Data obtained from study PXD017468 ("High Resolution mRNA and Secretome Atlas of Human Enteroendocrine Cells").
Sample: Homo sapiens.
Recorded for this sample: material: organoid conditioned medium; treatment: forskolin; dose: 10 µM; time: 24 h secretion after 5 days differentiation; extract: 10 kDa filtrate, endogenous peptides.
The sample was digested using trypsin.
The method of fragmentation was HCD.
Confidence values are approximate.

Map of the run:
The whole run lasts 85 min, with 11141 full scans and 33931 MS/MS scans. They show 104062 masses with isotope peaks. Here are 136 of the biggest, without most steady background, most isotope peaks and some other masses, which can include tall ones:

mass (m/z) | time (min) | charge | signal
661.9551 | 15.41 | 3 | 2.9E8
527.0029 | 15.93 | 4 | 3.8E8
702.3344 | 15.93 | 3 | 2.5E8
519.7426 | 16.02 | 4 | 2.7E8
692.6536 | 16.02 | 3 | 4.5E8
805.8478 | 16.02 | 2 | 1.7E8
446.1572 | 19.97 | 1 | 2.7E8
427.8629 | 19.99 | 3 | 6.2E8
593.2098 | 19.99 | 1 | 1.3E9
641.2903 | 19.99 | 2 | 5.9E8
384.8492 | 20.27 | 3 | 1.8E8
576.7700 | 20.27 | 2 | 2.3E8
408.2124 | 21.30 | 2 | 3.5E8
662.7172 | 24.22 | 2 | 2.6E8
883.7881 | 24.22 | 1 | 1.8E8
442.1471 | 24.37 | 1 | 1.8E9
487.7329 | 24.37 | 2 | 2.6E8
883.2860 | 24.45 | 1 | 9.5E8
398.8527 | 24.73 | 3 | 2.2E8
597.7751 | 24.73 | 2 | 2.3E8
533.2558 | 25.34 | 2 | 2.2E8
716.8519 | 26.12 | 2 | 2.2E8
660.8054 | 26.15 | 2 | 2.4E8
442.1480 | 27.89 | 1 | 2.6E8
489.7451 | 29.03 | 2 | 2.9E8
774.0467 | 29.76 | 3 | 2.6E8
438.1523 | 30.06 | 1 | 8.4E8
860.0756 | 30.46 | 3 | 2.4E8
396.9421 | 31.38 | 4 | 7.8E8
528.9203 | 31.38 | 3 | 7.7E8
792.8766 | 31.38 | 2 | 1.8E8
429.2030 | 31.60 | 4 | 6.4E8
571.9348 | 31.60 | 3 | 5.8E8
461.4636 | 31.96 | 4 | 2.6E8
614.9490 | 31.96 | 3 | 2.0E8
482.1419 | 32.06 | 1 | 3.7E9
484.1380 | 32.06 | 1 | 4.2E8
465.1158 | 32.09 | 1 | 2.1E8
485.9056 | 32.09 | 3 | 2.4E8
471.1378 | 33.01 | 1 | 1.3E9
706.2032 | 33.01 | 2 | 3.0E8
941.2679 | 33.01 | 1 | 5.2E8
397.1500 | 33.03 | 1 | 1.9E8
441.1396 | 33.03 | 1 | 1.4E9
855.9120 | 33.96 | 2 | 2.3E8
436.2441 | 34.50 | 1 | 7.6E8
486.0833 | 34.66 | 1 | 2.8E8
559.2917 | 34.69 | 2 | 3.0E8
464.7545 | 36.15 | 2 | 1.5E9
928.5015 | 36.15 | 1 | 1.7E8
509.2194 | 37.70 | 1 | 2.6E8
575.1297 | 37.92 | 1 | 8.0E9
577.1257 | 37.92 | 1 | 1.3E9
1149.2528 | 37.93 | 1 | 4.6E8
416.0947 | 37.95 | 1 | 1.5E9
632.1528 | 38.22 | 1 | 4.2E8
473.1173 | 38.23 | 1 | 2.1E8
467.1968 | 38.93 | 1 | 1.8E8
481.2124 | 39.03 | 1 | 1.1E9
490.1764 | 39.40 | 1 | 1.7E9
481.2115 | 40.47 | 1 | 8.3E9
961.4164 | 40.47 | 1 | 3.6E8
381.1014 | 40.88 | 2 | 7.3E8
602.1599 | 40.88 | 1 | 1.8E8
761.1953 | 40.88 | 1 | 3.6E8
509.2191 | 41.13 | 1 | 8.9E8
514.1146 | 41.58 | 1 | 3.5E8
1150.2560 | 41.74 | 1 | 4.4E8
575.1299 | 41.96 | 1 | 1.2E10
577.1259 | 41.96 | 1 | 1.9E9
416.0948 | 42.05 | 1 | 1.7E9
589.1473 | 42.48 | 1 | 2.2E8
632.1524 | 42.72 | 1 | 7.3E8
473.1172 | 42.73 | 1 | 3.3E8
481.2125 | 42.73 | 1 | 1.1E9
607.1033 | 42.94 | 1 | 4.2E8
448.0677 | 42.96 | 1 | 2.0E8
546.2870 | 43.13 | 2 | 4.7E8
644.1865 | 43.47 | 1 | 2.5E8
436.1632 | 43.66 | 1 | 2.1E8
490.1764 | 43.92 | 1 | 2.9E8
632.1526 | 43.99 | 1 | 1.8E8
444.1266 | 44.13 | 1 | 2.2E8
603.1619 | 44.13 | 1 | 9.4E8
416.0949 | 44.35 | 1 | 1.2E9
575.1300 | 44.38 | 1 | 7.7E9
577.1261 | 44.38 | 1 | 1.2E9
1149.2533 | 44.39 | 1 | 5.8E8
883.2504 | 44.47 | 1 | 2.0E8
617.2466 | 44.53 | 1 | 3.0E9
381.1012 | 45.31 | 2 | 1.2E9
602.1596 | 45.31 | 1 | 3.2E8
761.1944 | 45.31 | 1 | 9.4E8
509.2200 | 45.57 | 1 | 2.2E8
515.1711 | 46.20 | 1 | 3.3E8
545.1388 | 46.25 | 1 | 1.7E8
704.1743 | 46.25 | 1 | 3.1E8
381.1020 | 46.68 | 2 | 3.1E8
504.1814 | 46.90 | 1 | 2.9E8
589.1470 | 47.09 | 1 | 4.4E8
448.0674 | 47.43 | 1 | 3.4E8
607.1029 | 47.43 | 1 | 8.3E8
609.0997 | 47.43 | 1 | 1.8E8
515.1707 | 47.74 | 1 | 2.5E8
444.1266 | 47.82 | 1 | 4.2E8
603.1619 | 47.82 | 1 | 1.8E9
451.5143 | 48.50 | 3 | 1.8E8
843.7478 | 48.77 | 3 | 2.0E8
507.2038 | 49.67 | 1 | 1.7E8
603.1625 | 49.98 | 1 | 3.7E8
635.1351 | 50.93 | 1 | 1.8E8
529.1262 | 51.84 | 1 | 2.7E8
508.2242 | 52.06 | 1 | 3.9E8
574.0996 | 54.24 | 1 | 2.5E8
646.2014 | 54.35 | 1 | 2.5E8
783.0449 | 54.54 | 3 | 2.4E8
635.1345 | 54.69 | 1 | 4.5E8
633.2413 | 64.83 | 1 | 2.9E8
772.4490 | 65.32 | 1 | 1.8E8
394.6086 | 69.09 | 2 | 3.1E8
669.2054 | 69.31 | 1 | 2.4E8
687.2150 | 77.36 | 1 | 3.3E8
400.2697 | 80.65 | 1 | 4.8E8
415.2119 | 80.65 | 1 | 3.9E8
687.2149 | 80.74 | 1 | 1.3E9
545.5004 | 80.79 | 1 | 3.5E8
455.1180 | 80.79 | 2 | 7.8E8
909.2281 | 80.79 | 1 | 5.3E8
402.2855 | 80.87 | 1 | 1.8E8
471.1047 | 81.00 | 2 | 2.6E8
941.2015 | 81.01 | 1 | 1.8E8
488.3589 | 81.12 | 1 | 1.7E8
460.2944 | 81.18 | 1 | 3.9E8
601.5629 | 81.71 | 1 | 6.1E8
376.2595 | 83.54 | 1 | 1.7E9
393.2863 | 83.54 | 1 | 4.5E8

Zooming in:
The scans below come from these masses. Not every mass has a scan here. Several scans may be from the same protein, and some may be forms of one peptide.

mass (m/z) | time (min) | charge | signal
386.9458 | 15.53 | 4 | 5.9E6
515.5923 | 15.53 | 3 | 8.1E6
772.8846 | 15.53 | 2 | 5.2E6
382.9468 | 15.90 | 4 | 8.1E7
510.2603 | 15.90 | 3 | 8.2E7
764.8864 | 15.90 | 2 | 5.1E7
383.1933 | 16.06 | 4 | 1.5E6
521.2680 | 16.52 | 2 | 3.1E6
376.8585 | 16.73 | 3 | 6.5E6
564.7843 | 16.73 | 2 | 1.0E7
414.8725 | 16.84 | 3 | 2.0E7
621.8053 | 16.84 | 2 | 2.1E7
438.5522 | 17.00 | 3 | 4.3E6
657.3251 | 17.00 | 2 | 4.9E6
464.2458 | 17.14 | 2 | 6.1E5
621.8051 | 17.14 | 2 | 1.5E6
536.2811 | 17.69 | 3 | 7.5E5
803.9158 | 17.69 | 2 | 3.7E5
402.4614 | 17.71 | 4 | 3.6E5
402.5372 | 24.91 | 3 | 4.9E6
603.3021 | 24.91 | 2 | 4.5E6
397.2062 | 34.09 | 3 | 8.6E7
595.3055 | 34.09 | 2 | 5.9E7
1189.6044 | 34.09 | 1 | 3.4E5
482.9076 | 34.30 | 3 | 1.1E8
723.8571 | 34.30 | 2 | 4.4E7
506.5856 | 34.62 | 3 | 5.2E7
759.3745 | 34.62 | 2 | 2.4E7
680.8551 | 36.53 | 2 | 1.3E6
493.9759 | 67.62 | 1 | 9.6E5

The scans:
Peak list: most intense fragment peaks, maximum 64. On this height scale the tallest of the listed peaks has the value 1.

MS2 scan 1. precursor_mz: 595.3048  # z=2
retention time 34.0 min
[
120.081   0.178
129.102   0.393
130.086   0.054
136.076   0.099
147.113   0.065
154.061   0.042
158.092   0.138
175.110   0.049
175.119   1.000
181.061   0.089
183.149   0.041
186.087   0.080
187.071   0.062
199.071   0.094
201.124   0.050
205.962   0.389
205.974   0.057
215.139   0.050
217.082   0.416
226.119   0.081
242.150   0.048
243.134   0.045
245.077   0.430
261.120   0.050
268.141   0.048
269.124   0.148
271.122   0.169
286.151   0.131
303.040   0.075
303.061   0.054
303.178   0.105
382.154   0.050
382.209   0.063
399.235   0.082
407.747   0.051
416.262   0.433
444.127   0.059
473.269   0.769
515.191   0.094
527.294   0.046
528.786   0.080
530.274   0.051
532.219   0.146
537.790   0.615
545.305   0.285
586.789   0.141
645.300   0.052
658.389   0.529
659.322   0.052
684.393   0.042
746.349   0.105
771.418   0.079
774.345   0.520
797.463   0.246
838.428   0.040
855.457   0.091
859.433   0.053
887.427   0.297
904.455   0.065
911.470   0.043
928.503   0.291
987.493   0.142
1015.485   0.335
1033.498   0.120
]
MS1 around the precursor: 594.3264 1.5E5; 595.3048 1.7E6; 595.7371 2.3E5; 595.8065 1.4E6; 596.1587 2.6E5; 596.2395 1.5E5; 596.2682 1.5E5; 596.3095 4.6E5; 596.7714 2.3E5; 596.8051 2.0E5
Peak identities:
- 175.12: y1
- 303.18: y2
- 416.26: y3
- 545.31: y4
- 658.39: y5
- 407.75: y6^2+
- 473.27: y7^2+
- 537.79: y8^2+
- 245.08: b2
- 532.22: b4
- 645.30: b5
- 774.35: b6
- 887.43: b7
- 1015.49: b8
- 158.09: y1-17
- 286.15: y2-17
- 399.24: y3-17
- 527.29: y4-18
- 797.46: y6-17
- 928.50: y7-17
- 528.79: y8-18^2+
- 515.19: b4-17
- 217.08: a2
- 746.35: a6
- 859.43: a7
- 987.49: a8
- 586.79: prec-17^2+
- 215.14: internal LE-28
- 242.15: internal LQ
- 243.13: internal LE
- 530.27: internal EMRL
Likeliest peptide: DEMRLELQR (high, 99%)
From: Somatostatin (SST, P61278)

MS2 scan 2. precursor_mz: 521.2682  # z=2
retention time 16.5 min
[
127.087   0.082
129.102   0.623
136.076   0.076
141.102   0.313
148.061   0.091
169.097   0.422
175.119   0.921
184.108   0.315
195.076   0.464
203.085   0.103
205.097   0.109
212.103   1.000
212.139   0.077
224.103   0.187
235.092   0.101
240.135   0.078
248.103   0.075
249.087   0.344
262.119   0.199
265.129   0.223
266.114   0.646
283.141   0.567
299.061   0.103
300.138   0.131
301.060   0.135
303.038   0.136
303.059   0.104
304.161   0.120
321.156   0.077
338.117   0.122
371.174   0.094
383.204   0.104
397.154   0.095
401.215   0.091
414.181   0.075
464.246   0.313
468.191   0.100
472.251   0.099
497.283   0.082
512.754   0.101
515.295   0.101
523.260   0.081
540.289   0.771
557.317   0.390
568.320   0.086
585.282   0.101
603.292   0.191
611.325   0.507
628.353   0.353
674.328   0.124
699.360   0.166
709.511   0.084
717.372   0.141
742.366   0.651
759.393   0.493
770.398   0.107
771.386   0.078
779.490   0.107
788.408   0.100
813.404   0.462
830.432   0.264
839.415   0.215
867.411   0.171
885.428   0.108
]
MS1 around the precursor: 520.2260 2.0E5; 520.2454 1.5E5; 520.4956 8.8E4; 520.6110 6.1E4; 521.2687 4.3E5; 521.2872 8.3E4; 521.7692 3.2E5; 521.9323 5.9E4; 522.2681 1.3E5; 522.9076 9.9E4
Peak identities:
- 175.12: y1
- 304.16: y2
- 557.32: y4
- 628.35: y5
- 759.39: y6
- 830.43: y7
- 464.25: y8^2+
- 212.10: b2
- 283.14: b3
- 414.18: b4
- 867.41: b8
- 540.29: y4-17
- 611.33: y5-17
- 742.37: y6-17
- 813.40: y7-17
- 195.08: b2-17
- 265.13: b3-18
- 266.11: b3-17
- 397.15: b4-17
- 468.19: b5-17
- 184.11: a2
- 839.42: a8
- 512.75: prec-17^2+
- 141.10: internal PA-28
- 169.10: internal PA
- 203.09: internal AM
- 300.14: internal PAM
- 371.17: internal PAMA
- 383.20: internal PRE
Likeliest peptide: NPAMAPRER (high, 99%)
From: Somatostatin (SST, P61278)

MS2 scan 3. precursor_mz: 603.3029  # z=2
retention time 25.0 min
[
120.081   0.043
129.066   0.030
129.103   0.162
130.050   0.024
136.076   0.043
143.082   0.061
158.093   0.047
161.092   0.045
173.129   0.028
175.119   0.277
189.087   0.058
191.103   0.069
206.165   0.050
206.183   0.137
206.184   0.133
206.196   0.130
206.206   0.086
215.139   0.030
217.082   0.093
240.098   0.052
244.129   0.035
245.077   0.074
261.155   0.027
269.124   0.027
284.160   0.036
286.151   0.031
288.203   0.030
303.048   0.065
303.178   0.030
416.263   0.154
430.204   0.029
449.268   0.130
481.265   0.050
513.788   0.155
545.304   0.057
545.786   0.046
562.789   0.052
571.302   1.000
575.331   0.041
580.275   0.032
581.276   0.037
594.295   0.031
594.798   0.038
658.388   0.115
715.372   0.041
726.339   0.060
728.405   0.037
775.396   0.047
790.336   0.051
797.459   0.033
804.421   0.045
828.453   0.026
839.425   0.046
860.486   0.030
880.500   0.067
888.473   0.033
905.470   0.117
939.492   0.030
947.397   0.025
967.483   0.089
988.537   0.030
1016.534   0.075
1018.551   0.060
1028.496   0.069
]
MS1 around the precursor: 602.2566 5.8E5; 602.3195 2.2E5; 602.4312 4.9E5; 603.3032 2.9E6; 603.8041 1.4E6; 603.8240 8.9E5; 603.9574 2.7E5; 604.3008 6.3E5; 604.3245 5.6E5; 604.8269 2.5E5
Compared with scan 1, this peptide measures about 16.00 Da heavier. The peaks in common include that scan's b2, y1, y2, y3, y4 and y5. Shifted by that mass, divided by the ion's charge: scan 1's b6 to 790.34, y7^2+ to 481.27, y8^2+ to 545.79.
Peak identities:
- 175.12: y1
- 303.18: y2
- 416.26: y3
- 545.30: y4
- 658.39: y5
- 481.27: y7^2+
- 545.79: y8^2+
- 245.08: b2
- 790.34: b6
- 158.09: y1-17
- 286.15: y2-17
- 797.46: y6-17
- 449.27: y7-64^2+
- 513.79: y8-64^2+
- 726.34: b6-64
- 839.43: b7-64
- 967.48: b8-64
- 217.08: a2
- 571.30: prec-64^2+
- 594.30: prec-18^2+
- 594.80: prec-18^2+ 13C
Likeliest peptide: DEM[Oxidation]RLELQR (high, 99%)
From: Somatostatin (SST, P61278)

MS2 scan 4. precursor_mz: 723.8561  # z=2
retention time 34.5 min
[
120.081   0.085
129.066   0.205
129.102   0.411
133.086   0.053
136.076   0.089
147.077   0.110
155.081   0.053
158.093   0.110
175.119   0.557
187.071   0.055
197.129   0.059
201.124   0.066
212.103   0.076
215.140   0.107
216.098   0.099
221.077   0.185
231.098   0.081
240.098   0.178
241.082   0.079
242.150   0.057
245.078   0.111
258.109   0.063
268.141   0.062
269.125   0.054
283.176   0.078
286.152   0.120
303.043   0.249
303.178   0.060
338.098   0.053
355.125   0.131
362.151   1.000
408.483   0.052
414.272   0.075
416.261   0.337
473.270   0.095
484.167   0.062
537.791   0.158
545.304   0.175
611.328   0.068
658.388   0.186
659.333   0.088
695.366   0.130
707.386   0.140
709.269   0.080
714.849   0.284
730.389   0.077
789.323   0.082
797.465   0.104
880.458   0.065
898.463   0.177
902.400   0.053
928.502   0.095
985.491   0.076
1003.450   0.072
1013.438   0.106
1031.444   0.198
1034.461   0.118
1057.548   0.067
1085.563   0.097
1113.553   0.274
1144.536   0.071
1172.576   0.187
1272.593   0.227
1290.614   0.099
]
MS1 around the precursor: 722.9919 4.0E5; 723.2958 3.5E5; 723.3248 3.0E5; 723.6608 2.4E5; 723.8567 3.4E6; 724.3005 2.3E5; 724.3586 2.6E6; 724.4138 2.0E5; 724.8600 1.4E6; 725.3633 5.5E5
Compared with scan 1, the neutral mass is about 257.10 Da heavier. Shared peaks include scan 1's y1, y2, y3, y4, y5, y7^2+ and y8^2+. Moved by the same mass: scan 1's b4 to 789.32 (b6 here), b5 to 902.40 (b7 here), b6 to 1031.44 (b8 here), b7 to 1144.54 (b9 here), b8 to 1272.59 (b10 here).
Peak identities:
- 175.12: y1
- 303.18: y2
- 416.26: y3
- 545.30: y4
- 658.39: y5
- 473.27: y7^2+
- 537.79: y8^2+
- 659.33: y10^2+
- 258.11: b2
- 789.32: b6
- 902.40: b7
- 1031.44: b8
- 1144.54: b9
- 1272.59: b10
- 158.09: y1-17
- 286.15: y2-17
- 797.47: y6-17
- 928.50: y7-17
- 1057.55: y8-17
- 1172.58: y9-17
- 240.10: b2-18
- 241.08: b2-17
- 355.13: b3-18
- 484.17: b4-18
- 1013.44: b8-18
- 1003.45: a8
- 714.85: prec-18^2+
- 242.15: internal LQ
- 245.08: internal DE
Likeliest peptide: EQDEMRLELQR (high, 99%)
From: Somatostatin (SST, P61278)

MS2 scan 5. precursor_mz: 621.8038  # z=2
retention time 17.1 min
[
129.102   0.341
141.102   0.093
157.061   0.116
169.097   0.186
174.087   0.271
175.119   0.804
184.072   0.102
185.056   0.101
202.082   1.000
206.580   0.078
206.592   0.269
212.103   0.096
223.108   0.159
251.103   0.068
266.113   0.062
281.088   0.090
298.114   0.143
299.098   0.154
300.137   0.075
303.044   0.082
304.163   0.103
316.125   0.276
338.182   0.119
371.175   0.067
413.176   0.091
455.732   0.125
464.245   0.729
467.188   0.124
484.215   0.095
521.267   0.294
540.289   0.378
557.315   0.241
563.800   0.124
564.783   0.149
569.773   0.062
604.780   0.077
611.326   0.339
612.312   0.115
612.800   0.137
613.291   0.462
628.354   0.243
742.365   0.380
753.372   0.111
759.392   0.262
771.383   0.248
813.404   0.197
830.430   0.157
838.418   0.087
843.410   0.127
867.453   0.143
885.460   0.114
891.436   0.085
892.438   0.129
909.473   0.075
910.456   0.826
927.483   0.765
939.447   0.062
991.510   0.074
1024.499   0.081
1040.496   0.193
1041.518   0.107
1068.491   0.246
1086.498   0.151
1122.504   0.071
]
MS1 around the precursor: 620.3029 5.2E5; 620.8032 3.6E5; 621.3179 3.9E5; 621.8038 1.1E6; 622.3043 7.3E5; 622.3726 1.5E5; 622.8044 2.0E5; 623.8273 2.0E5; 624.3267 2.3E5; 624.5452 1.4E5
Against scan 2, the neutral mass is about 201.07 Da heavier. Shared peaks include scan 2's y1, y2, y4, y5, y6, y7 and y8^2+. Moved by the same mass: that scan's b2 to 413.18 (b4 here), b3 to 484.22 (b5 here), b8 to 1068.49 (b10 here).
Peak identities:
- 175.12: y1
- 304.16: y2
- 557.32: y4
- 628.35: y5
- 759.39: y6
- 830.43: y7
- 927.48: y8
- 464.25: y8^2+
- 1041.52: y9
- 521.27: y9^2+
- 564.78: y10^2+
- 202.08: b2
- 316.13: b3
- 413.18: b4
- 484.22: b5
- 939.45: b9
- 1068.49: b10
- 540.29: y4-17
- 611.33: y5-17
- 742.37: y6-17
- 813.40: y7-17
- 909.47: y8-18
- 910.46: y8-17
- 455.73: y8-17^2+
- 1024.50: y9-17
- 184.07: b2-18
- 185.06: b2-17
- 298.11: b3-18
- 299.10: b3-17
- 467.19: b5-17
- 174.09: a2
- 1040.50: a10
- 612.80: prec-18^2+
- 613.29: prec-17^2+
- 141.10: internal PA-28
- 169.10: internal PA
- 212.10: internal NP
- 300.14: internal PAM
- 371.18: internal PAMA
Likeliest peptide: NSNPAMAPRER (high, 99%)
From: Somatostatin (SST, P61278)

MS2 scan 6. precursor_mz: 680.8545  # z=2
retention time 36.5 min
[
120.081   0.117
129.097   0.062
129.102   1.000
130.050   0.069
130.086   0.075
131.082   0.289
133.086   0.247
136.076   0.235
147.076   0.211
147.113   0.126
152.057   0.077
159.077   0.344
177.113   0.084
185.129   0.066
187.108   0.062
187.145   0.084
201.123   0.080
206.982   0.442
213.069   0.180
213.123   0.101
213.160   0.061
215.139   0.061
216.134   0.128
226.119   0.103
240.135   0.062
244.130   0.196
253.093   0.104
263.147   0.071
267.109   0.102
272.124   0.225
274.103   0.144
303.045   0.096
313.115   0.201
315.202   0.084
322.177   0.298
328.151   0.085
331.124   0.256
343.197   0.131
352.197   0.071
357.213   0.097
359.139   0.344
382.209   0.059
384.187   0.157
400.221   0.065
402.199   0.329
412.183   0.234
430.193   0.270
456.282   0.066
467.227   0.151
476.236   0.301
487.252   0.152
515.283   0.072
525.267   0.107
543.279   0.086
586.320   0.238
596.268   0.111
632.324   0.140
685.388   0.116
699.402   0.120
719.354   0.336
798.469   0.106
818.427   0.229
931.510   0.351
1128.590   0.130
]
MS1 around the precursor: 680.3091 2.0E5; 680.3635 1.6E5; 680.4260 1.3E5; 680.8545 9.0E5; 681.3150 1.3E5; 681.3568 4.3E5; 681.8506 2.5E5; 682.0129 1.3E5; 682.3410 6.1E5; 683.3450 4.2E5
Peak identities:
- 476.24: y4
- 632.32: y6
- 719.35: y7
- 818.43: y8
- 931.51: y9
- 159.08: b2
- 274.10: b3
- 331.12: b4
- 430.19: b5
- 543.28: b6
- 1128.59: b12
- 313.12: b4-18
- 412.18: b5-18
- 525.27: b6-18
- 131.08: a2
- 402.20: a5
- 515.28: a6
- 226.12: internal VSG-18
- 244.13: internal VSG
- 272.12: internal DGV
- 343.20: internal VKD
- 357.21: internal IVSG
- 400.22: internal GVKD
Likeliest peptide: SADGVIVSGVKDVD (high, 99%)
From: Sorting nexin-6 (SNX6, Q9UNH7)

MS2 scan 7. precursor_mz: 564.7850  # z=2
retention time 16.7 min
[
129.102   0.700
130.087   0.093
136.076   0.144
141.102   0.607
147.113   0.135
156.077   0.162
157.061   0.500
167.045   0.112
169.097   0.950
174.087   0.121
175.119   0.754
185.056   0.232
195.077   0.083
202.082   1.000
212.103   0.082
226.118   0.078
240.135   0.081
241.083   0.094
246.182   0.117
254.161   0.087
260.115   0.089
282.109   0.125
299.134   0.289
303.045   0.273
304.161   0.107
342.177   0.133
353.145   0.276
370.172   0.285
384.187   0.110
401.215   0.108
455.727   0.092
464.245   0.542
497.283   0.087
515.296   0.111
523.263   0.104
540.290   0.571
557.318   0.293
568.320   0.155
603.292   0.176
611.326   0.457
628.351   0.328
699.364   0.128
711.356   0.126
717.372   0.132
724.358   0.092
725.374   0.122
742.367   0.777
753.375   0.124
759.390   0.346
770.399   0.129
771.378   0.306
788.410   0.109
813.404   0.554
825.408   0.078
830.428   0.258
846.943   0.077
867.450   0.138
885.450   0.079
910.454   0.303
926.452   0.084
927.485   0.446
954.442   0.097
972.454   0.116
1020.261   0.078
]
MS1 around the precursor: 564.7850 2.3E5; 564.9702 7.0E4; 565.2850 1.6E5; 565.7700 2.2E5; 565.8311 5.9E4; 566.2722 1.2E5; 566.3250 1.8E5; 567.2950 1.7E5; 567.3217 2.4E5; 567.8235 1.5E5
Relative to scan 2, the neutral mass is about 87.03 Da heavier. Recurring here: that scan's y1, y2, y4, y5, y6, y7 and y8^2+. Shifted by that mass: scan 2's b2 to 299.13 (b3 here), b3 to 370.17 (b4 here), b8 to 954.44 (b9 here).
Peak identities:
- 175.12: y1
- 304.16: y2
- 557.32: y4
- 628.35: y5
- 759.39: y6
- 830.43: y7
- 927.49: y8
- 464.25: y8^2+
- 202.08: b2
- 299.13: b3
- 370.17: b4
- 825.41: b8
- 954.44: b9
- 540.29: y4-17
- 611.33: y5-17
- 742.37: y6-17
- 813.40: y7-17
- 910.45: y8-17
- 455.73: y8-17^2+
- 185.06: b2-17
- 282.11: b3-17
- 353.15: b4-17
- 174.09: a2
- 342.18: a4
- 926.45: a9
- 141.10: internal PA-28
- 169.10: internal PA
- 212.10: internal NP
- 254.16: internal PR
Likeliest peptide: SNPAMAPRER (high, 99%)
From: Somatostatin (SST, P61278)

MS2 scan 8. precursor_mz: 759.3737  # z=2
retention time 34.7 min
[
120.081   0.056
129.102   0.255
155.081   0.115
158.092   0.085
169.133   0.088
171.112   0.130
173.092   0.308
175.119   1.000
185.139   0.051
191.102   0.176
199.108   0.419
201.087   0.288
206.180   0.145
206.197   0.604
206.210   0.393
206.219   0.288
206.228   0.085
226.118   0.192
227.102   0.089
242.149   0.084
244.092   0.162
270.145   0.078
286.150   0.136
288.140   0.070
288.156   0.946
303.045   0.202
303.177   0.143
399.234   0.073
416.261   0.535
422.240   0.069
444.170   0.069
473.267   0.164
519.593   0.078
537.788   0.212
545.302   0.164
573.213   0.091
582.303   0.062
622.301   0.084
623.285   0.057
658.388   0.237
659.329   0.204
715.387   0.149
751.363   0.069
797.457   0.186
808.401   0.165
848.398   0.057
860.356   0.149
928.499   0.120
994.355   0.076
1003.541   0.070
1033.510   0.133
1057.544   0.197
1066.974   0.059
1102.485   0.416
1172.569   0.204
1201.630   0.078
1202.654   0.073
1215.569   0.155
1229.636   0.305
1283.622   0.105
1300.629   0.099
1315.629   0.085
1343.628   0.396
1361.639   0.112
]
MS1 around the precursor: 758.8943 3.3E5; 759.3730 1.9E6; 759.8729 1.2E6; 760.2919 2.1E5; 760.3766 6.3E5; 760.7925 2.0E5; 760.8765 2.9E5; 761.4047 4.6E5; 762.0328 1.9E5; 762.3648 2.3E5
Relative to scan 4, the neutral mass is about 71.04 Da heavier. Recurring here: that scan's y1, y2, y3, y4, y5, y7^2+, y8^2+ and y10^2+. Moved by the same mass: scan 4's b6 to 860.36 (b7 here), b8 to 1102.49 (b9 here), b9 to 1215.57 (b10 here), b10 to 1343.63 (b11 here).
Peak identities:
- 175.12: y1
- 303.18: y2
- 416.26: y3
- 545.30: y4
- 658.39: y5
- 473.27: y7^2+
- 537.79: y8^2+
- 659.33: y10^2+
- 201.09: b2
- 444.17: b4
- 573.21: b5
- 860.36: b7
- 1102.49: b9
- 1215.57: b10
- 1343.63: b11
- 158.09: y1-17
- 286.15: y2-17
- 399.23: y3-17
- 797.46: y6-17
- 928.50: y7-17
- 1057.54: y8-17
- 1172.57: y9-17
- 1300.63: y10-17
- 173.09: a2
- 1315.63: a11
- 242.15: internal LQ
- 244.09: internal QD
Likeliest peptide: AEQDEMRLELQR (high, 99%)
From: Somatostatin (SST, P61278)

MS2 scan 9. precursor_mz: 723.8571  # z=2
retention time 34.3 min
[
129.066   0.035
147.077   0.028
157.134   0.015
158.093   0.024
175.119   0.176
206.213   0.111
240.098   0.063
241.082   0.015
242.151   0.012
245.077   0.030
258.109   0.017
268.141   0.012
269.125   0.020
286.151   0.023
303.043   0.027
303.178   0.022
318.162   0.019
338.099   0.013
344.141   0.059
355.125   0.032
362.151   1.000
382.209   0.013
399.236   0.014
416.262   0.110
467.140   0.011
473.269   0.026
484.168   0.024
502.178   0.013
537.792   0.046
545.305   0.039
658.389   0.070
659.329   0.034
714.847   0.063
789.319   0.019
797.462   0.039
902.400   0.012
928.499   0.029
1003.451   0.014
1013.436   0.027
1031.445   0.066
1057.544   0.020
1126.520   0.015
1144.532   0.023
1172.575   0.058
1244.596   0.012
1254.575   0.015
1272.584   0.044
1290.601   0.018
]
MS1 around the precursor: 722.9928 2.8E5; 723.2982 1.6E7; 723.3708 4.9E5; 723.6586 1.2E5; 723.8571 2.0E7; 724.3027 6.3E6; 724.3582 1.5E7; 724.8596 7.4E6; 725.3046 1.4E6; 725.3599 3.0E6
Same precursor as scan 4 and at about the same time. Shared peaks include scan 4's y1, y2, y3, y4, y5, y7^2+, y8^2+ and y10^2+.
Peak identities:
- 175.12: y1
- 303.18: y2
- 416.26: y3
- 545.31: y4
- 658.39: y5
- 473.27: y7^2+
- 537.79: y8^2+
- 659.33: y10^2+
- 258.11: b2
- 502.18: b4
- 789.32: b6
- 902.40: b7
- 1031.45: b8
- 1144.53: b9
- 1272.58: b10
- 158.09: y1-17
- 286.15: y2-17
- 399.24: y3-17
- 797.46: y6-17
- 928.50: y7-17
- 1057.54: y8-17
- 1172.58: y9-17
- 240.10: b2-18
- 241.08: b2-17
- 355.13: b3-18
- 484.17: b4-18
- 1013.44: b8-18
- 1126.52: b9-18
- 1254.58: b10-18
- 1003.45: a8
- 1244.60: a10
- 714.85: prec-18^2+
- 242.15: internal LQ
- 245.08: internal DE
Likeliest peptide: EQDEMRLELQR (high, 99%)
From: Somatostatin (SST, P61278)

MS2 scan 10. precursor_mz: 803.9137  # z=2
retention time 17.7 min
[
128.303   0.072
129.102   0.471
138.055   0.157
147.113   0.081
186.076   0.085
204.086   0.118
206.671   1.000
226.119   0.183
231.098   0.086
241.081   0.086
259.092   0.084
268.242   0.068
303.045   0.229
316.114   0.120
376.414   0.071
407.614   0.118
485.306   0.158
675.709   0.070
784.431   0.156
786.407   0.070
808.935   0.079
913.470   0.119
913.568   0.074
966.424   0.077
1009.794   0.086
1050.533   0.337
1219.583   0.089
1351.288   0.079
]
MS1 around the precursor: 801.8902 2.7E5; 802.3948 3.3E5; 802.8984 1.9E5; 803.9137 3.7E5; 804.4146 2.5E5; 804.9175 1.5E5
Peak identities:
- 147.11: y1
- 485.31: y4
- 784.43: y7
- 913.47: y8
- 1050.53: y9
- 259.09: b2
- 316.11: b3
- 129.10: y1-18
- 241.08: b2-18
- 231.10: a2
Likeliest peptide: EEGLKHEANNPQLK (high, 99%)
From: Stress-induced-phosphoprotein 1 (STIP1, P31948)

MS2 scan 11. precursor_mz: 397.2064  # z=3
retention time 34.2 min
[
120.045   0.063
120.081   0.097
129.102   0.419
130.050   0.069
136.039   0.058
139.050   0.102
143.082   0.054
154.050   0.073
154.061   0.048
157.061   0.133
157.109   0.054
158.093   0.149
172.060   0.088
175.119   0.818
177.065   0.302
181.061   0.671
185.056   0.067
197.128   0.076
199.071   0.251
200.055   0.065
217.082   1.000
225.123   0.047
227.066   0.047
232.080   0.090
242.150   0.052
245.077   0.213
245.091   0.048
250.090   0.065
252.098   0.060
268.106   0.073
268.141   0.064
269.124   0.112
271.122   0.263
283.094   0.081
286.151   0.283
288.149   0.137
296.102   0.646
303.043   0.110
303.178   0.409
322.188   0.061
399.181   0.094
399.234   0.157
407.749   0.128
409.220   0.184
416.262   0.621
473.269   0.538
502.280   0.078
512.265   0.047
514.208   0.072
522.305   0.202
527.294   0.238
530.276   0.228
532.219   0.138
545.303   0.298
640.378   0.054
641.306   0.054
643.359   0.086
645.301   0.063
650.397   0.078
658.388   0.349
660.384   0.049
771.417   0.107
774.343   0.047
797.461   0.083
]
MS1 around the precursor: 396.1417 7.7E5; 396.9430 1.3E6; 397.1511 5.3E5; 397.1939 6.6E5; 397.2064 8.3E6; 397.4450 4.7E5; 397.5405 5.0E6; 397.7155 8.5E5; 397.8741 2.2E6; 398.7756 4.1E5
The same neutral mass as scan 1, at another charge and at about the same time. The peaks in common include scan 1's b6, y1, y2, y3, y4, y5, y6^2+ and y7^2+.
Peak identities:
- 175.12: y1
- 303.18: y2
- 416.26: y3
- 545.30: y4
- 658.39: y5
- 407.75: y6^2+
- 473.27: y7^2+
- 245.08: b2
- 532.22: b4
- 645.30: b5
- 774.34: b6
- 157.11: y1-18
- 158.09: y1-17
- 286.15: y2-17
- 399.23: y3-17
- 527.29: y4-18
- 640.38: y5-18
- 797.46: y6-17
- 227.07: b2-18
- 514.21: b4-18
- 217.08: a2
- 242.15: internal LQ
- 288.15: internal MR
- 530.28: internal EMRL
Likeliest peptide: DEMRLELQR (high, 99%)
From: Somatostatin (SST, P61278)

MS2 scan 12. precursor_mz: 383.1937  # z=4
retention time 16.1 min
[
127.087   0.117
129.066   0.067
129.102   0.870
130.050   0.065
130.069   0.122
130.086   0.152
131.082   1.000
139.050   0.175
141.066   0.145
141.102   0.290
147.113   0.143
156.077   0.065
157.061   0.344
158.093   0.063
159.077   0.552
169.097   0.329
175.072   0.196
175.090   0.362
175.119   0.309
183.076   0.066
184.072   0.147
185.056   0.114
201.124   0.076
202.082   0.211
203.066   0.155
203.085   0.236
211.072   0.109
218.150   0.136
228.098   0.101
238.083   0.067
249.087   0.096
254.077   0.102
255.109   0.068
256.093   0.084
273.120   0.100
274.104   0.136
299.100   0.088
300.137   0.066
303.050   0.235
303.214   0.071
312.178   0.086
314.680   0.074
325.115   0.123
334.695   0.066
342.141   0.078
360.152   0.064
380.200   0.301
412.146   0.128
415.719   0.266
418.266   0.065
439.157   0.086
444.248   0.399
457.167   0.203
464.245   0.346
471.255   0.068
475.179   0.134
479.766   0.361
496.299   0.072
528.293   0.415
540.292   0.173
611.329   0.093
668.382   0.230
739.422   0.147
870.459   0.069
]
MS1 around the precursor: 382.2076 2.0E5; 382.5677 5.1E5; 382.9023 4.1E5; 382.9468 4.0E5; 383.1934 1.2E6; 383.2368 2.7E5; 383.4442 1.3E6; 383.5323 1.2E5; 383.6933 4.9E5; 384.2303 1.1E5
Peak identities:
- 147.11: y1
- 303.21: y2
- 444.25: y7^2+
- 479.77: y8^2+
- 528.29: y9^2+
- 159.08: b2
- 273.12: b3
- 360.15: b4
- 475.18: b5
- 129.10: y1-18
- 130.09: y1-17
- 668.38: y5-17
- 334.70: y5-17^2+
- 739.42: y6-17
- 870.46: y7-17
- 471.26: y8-17^2+
- 141.07: b2-18
- 255.11: b3-18
- 256.09: b3-17
- 342.14: b4-18
- 457.17: b5-18
- 131.08: a2
- 300.14: internal PAM
Likeliest peptide: SANSN[Deamidated]PAMAPRERK (fairly high, 95%)
From: Somatostatin (SST, P61278)

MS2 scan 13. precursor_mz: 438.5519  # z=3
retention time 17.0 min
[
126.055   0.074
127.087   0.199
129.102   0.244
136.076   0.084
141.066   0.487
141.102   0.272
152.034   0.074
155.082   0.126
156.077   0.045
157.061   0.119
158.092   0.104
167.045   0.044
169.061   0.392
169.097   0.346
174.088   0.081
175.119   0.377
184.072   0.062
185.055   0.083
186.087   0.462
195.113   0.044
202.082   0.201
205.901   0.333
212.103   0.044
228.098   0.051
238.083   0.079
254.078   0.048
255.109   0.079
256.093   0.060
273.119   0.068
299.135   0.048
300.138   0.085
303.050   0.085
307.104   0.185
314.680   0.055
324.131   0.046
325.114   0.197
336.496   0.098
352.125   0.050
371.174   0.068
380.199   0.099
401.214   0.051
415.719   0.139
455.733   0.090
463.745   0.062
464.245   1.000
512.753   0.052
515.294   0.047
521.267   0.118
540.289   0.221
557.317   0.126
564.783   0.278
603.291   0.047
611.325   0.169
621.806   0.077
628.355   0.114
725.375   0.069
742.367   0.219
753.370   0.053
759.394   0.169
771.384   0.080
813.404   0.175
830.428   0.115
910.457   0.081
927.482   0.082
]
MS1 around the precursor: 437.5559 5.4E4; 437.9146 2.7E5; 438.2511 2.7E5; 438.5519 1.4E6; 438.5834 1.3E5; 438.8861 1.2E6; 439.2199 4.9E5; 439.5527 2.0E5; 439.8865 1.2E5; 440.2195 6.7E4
Against scan 5, the neutral mass is about 71.04 Da heavier. Shared peaks include scan 5's y4, y5, y6, y7, y8, y8^2+, y9^2+ and y10^2+. Moved by the same mass: scan 5's b2 to 273.12 (b3 here).
Peak identities:
- 175.12: y1
- 557.32: y4
- 628.36: y5
- 314.68: y5^2+
- 759.39: y6
- 380.20: y6^2+
- 830.43: y7
- 415.72: y7^2+
- 927.48: y8
- 464.25: y8^2+
- 521.27: y9^2+
- 564.78: y10^2+
- 621.81: y11^2+
- 186.09: b2
- 273.12: b3
- 540.29: y4-17
- 611.33: y5-17
- 742.37: y6-17
- 813.40: y7-17
- 910.46: y8-17
- 455.73: y8-17^2+
- 512.75: y9-17^2+
- 169.06: b2-17
- 255.11: b3-18
- 256.09: b3-17
- 158.09: a2
- 141.10: internal PA-28
- 169.10: internal PA
- 174.09: internal NS-28
- 184.07: internal NS-18
- 202.08: internal NS
- 212.10: internal NP
- 299.14: internal SNP
- 300.14: internal PAM
- 371.17: internal PAMA
Likeliest peptide: ANSNPAMAPRER (high, 99%)
From: Somatostatin (SST, P61278)

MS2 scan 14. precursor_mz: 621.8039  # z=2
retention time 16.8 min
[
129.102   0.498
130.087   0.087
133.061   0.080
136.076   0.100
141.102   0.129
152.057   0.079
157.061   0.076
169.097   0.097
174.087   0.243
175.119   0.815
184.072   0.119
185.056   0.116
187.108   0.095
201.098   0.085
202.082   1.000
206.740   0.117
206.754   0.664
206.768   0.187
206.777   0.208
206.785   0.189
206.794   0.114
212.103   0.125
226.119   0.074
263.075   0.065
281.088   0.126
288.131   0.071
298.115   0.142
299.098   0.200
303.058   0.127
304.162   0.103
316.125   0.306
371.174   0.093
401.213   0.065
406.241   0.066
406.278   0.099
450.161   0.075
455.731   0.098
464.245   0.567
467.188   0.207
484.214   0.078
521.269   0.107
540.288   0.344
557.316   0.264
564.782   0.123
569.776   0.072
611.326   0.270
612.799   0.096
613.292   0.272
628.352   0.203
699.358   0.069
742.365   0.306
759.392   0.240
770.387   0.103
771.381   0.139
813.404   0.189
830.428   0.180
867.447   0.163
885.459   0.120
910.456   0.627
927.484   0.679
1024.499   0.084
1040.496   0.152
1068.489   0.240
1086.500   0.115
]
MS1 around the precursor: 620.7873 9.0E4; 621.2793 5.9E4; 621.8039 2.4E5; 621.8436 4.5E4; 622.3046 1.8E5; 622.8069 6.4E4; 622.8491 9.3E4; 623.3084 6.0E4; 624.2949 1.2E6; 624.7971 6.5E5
The same precursor as scan 5 and at about the same time. Recurring here: scan 5's y4, y5, y6, y7, y8, y8^2+, y9^2+ and y10^2+.
Peak identities:
- 175.12: y1
- 304.16: y2
- 557.32: y4
- 628.35: y5
- 759.39: y6
- 830.43: y7
- 927.48: y8
- 464.25: y8^2+
- 521.27: y9^2+
- 564.78: y10^2+
- 202.08: b2
- 316.13: b3
- 484.21: b5
- 1068.49: b10
- 540.29: y4-17
- 611.33: y5-17
- 742.37: y6-17
- 813.40: y7-17
- 910.46: y8-17
- 455.73: y8-17^2+
- 1024.50: y9-17
- 184.07: b2-18
- 185.06: b2-17
- 298.12: b3-18
- 299.10: b3-17
- 467.19: b5-17
- 174.09: a2
- 288.13: a3
- 1040.50: a10
- 612.80: prec-18^2+
- 613.29: prec-17^2+
- 141.10: internal PA-28
- 169.10: internal PA
- 212.10: internal NP
- 371.17: internal PAMA
Likeliest peptide: NSNPAMAPRER (high, 99%)
From: Somatostatin (SST, P61278)

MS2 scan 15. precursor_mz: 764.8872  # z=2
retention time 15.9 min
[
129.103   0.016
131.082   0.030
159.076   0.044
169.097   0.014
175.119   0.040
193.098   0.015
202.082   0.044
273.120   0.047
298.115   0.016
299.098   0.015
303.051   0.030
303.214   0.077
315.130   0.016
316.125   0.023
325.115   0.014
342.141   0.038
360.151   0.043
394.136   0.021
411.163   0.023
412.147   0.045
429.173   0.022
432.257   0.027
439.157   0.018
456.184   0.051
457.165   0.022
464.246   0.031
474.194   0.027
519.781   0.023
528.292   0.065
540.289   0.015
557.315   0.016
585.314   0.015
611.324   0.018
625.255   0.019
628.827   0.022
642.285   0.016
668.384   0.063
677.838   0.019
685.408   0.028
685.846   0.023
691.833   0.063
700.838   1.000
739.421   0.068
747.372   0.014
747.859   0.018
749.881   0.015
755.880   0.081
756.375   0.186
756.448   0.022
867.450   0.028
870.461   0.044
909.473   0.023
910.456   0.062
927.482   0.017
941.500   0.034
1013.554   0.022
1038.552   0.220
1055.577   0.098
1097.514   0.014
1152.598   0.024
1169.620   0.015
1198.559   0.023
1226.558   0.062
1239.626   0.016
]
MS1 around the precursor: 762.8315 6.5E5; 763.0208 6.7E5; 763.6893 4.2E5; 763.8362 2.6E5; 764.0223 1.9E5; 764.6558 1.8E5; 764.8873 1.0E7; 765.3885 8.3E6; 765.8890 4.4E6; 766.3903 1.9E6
Compared with scan 12, the neutral mass is about 0.99 Da lighter. The peaks in common include that scan's b2, b3, b4, y2 and y9^2+. Shifted by that mass: that scan's b5 to 474.19.
Peak identities:
- 303.21: y2
- 432.26: y3
- 685.41: y5
- 756.45: y6
- 1055.58: y9
- 528.29: y9^2+
- 1169.62: y10
- 585.31: y10^2+
- 628.83: y11^2+
- 685.85: y12^2+
- 159.08: b2
- 273.12: b3
- 360.15: b4
- 474.19: b5
- 642.29: b7
- 1097.51: b11
- 1226.56: b12
- 691.83: b13^2+
- 129.10: y1-18
- 668.38: y5-17
- 739.42: y6-17
- 870.46: y7-17
- 941.50: y8-17
- 1038.55: y9-17
- 519.78: y9-17^2+
- 1152.60: y10-17
- 1239.63: y11-17
- 342.14: b4-18
- 456.18: b5-18
- 457.17: b5-17
- 625.26: b7-17
- 131.08: a2
- 1198.56: a12
- 755.88: prec-18^2+
- 756.38: prec-17^2+
- 169.10: internal PA
- 202.08: internal NS
- 298.12: internal NSN-18
- 316.13: internal NSN
Likeliest peptide: SANSNPAMAPRERK (high, 99%)
From: Somatostatin (SST, P61278)

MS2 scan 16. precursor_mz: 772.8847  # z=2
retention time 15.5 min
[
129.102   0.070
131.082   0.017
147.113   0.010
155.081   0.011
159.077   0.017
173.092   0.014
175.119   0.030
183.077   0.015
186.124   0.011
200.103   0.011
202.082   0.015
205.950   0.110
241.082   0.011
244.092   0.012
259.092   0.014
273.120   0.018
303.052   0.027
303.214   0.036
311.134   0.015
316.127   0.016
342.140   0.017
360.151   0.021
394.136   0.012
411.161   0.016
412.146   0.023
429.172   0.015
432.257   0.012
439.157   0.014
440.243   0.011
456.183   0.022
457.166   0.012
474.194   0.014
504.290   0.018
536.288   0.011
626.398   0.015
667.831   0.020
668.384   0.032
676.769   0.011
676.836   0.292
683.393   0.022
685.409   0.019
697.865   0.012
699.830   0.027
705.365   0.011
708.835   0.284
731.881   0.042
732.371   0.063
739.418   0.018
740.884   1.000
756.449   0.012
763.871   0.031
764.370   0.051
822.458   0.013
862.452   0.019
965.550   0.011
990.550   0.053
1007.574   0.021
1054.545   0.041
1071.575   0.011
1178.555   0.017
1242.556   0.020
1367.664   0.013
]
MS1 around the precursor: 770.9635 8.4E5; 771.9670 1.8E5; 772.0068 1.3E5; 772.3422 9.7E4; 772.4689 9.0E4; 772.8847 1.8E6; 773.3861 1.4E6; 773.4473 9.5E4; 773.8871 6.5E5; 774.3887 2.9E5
Compared with scan 15, this peptide measures about 15.99 Da heavier. The peaks in common include scan 15's b2, b3, b4, b5, y2, y3, y5 and y6. Moved by the same mass, divided by the ion's charge: that scan's b12 to 1242.56, b13^2+ to 699.83, y9 to 1071.58, y9^2+ to 536.29.
Peak identities:
- 147.11: y1
- 303.21: y2
- 432.26: y3
- 685.41: y5
- 756.45: y6
- 1071.58: y9
- 536.29: y9^2+
- 159.08: b2
- 273.12: b3
- 360.15: b4
- 474.19: b5
- 1242.56: b12
- 699.83: b13^2+
- 129.10: y1-18
- 668.38: y5-17
- 739.42: y6-17
- 1007.57: y9-64
- 1054.55: y9-17
- 504.29: y9-64^2+
- 342.14: b4-18
- 456.18: b5-18
- 457.17: b5-17
- 1178.56: b12-64
- 131.08: a2
- 740.88: prec-64^2+
- 764.37: prec-17^2+
Likeliest peptide: SANSNPAM[Oxidation]APRERK (high, 98%)
From: Somatostatin (SST, P61278)

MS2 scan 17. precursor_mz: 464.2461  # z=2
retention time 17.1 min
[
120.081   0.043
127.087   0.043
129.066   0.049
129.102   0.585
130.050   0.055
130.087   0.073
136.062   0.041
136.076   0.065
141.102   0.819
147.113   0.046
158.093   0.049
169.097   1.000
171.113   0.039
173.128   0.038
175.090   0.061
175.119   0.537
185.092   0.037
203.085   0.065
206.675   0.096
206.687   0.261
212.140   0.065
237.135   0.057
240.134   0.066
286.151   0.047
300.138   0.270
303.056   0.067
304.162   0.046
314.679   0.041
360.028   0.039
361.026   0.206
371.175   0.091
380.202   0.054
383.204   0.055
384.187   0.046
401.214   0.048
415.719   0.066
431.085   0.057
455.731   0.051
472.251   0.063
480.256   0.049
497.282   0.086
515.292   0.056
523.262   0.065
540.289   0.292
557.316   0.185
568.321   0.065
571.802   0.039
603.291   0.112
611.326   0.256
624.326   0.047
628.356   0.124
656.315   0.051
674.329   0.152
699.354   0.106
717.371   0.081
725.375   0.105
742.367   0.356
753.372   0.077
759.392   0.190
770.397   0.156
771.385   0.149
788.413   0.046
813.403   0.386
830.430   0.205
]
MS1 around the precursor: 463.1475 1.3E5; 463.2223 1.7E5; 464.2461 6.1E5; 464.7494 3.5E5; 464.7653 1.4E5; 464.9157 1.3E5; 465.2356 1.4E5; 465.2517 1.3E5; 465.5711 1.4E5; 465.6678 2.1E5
Compared with scan 2, the neutral mass is about 114.04 Da lighter. The peaks in common include scan 2's y1, y2, y4, y5, y6 and y7. Shifted by that mass: that scan's b3 to 169.10 (b2 here), b4 to 300.14 (b3 here), b8 to 753.37 (b7 here).
Peak identities:
- 175.12: y1
- 304.16: y2
- 557.32: y4
- 628.36: y5
- 314.68: y5^2+
- 759.39: y6
- 380.20: y6^2+
- 830.43: y7
- 415.72: y7^2+
- 169.10: b2
- 300.14: b3
- 371.18: b4
- 624.33: b6
- 753.37: b7
- 158.09: y1-17
- 286.15: y2-18
- 540.29: y4-17
- 611.33: y5-17
- 742.37: y6-17
- 813.40: y7-17
- 141.10: a2
- 725.38: a7
- 455.73: prec-17^2+
- 175.09: internal AM-28
- 203.09: internal AM
- 383.20: internal PRE
Likeliest peptide: PAMAPRER (high, 99%)
From: Somatostatin (SST, P61278)

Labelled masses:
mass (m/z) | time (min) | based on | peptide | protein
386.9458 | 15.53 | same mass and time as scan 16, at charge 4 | SANSNPAM[Oxidation]APRERK | SST
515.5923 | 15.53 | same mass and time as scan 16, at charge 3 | SANSNPAM[Oxidation]APRERK | SST
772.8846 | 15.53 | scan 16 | SANSNPAM[Oxidation]APRERK | SST
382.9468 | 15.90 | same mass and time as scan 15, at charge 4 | SANSNPAMAPRERK | SST
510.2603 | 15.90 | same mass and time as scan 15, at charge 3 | SANSNPAMAPRERK | SST
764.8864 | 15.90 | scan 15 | SANSNPAMAPRERK | SST
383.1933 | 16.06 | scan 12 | SANSN[Deamidated]PAMAPRERK | SST
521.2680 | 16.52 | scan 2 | NPAMAPRER | SST
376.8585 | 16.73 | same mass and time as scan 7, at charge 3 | SNPAMAPRER | SST
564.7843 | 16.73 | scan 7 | SNPAMAPRER | SST
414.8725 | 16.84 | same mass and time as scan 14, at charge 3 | NSNPAMAPRER | SST
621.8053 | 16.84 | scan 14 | NSNPAMAPRER | SST
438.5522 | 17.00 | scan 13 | ANSNPAMAPRER | SST
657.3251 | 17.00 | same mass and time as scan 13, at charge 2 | ANSNPAMAPRER | SST
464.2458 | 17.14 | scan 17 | PAMAPRER | SST
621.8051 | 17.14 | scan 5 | NSNPAMAPRER | SST
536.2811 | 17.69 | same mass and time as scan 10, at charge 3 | EEGLKHEANNPQLK | STIP1
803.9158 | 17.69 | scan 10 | EEGLKHEANNPQLK | STIP1
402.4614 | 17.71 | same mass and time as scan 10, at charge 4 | EEGLKHEANNPQLK | STIP1
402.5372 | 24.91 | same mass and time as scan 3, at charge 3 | DEM[Oxidation]RLELQR | SST
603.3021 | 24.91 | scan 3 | DEM[Oxidation]RLELQR | SST
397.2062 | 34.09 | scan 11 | DEMRLELQR | SST
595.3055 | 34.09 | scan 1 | DEMRLELQR | SST
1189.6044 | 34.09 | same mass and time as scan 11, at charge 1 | DEMRLELQR | SST
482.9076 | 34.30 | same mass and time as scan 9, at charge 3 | EQDEMRLELQR | SST
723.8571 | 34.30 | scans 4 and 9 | EQDEMRLELQR | SST
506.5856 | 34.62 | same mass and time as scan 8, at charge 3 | AEQDEMRLELQR | SST
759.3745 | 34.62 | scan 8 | AEQDEMRLELQR | SST
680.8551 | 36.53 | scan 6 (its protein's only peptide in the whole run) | SADGVIVSGVKDVD | SNX6 (rests on one peptide)
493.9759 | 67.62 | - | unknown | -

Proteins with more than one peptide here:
- Scans 1, 2, 3, 4, 5, 7, 8, 9, 11, 12, 13, 14, 15, 16 and 17: 9 peptides of Somatostatin (SST, P61278). These scans cover residues 77-102 of its 116 residues.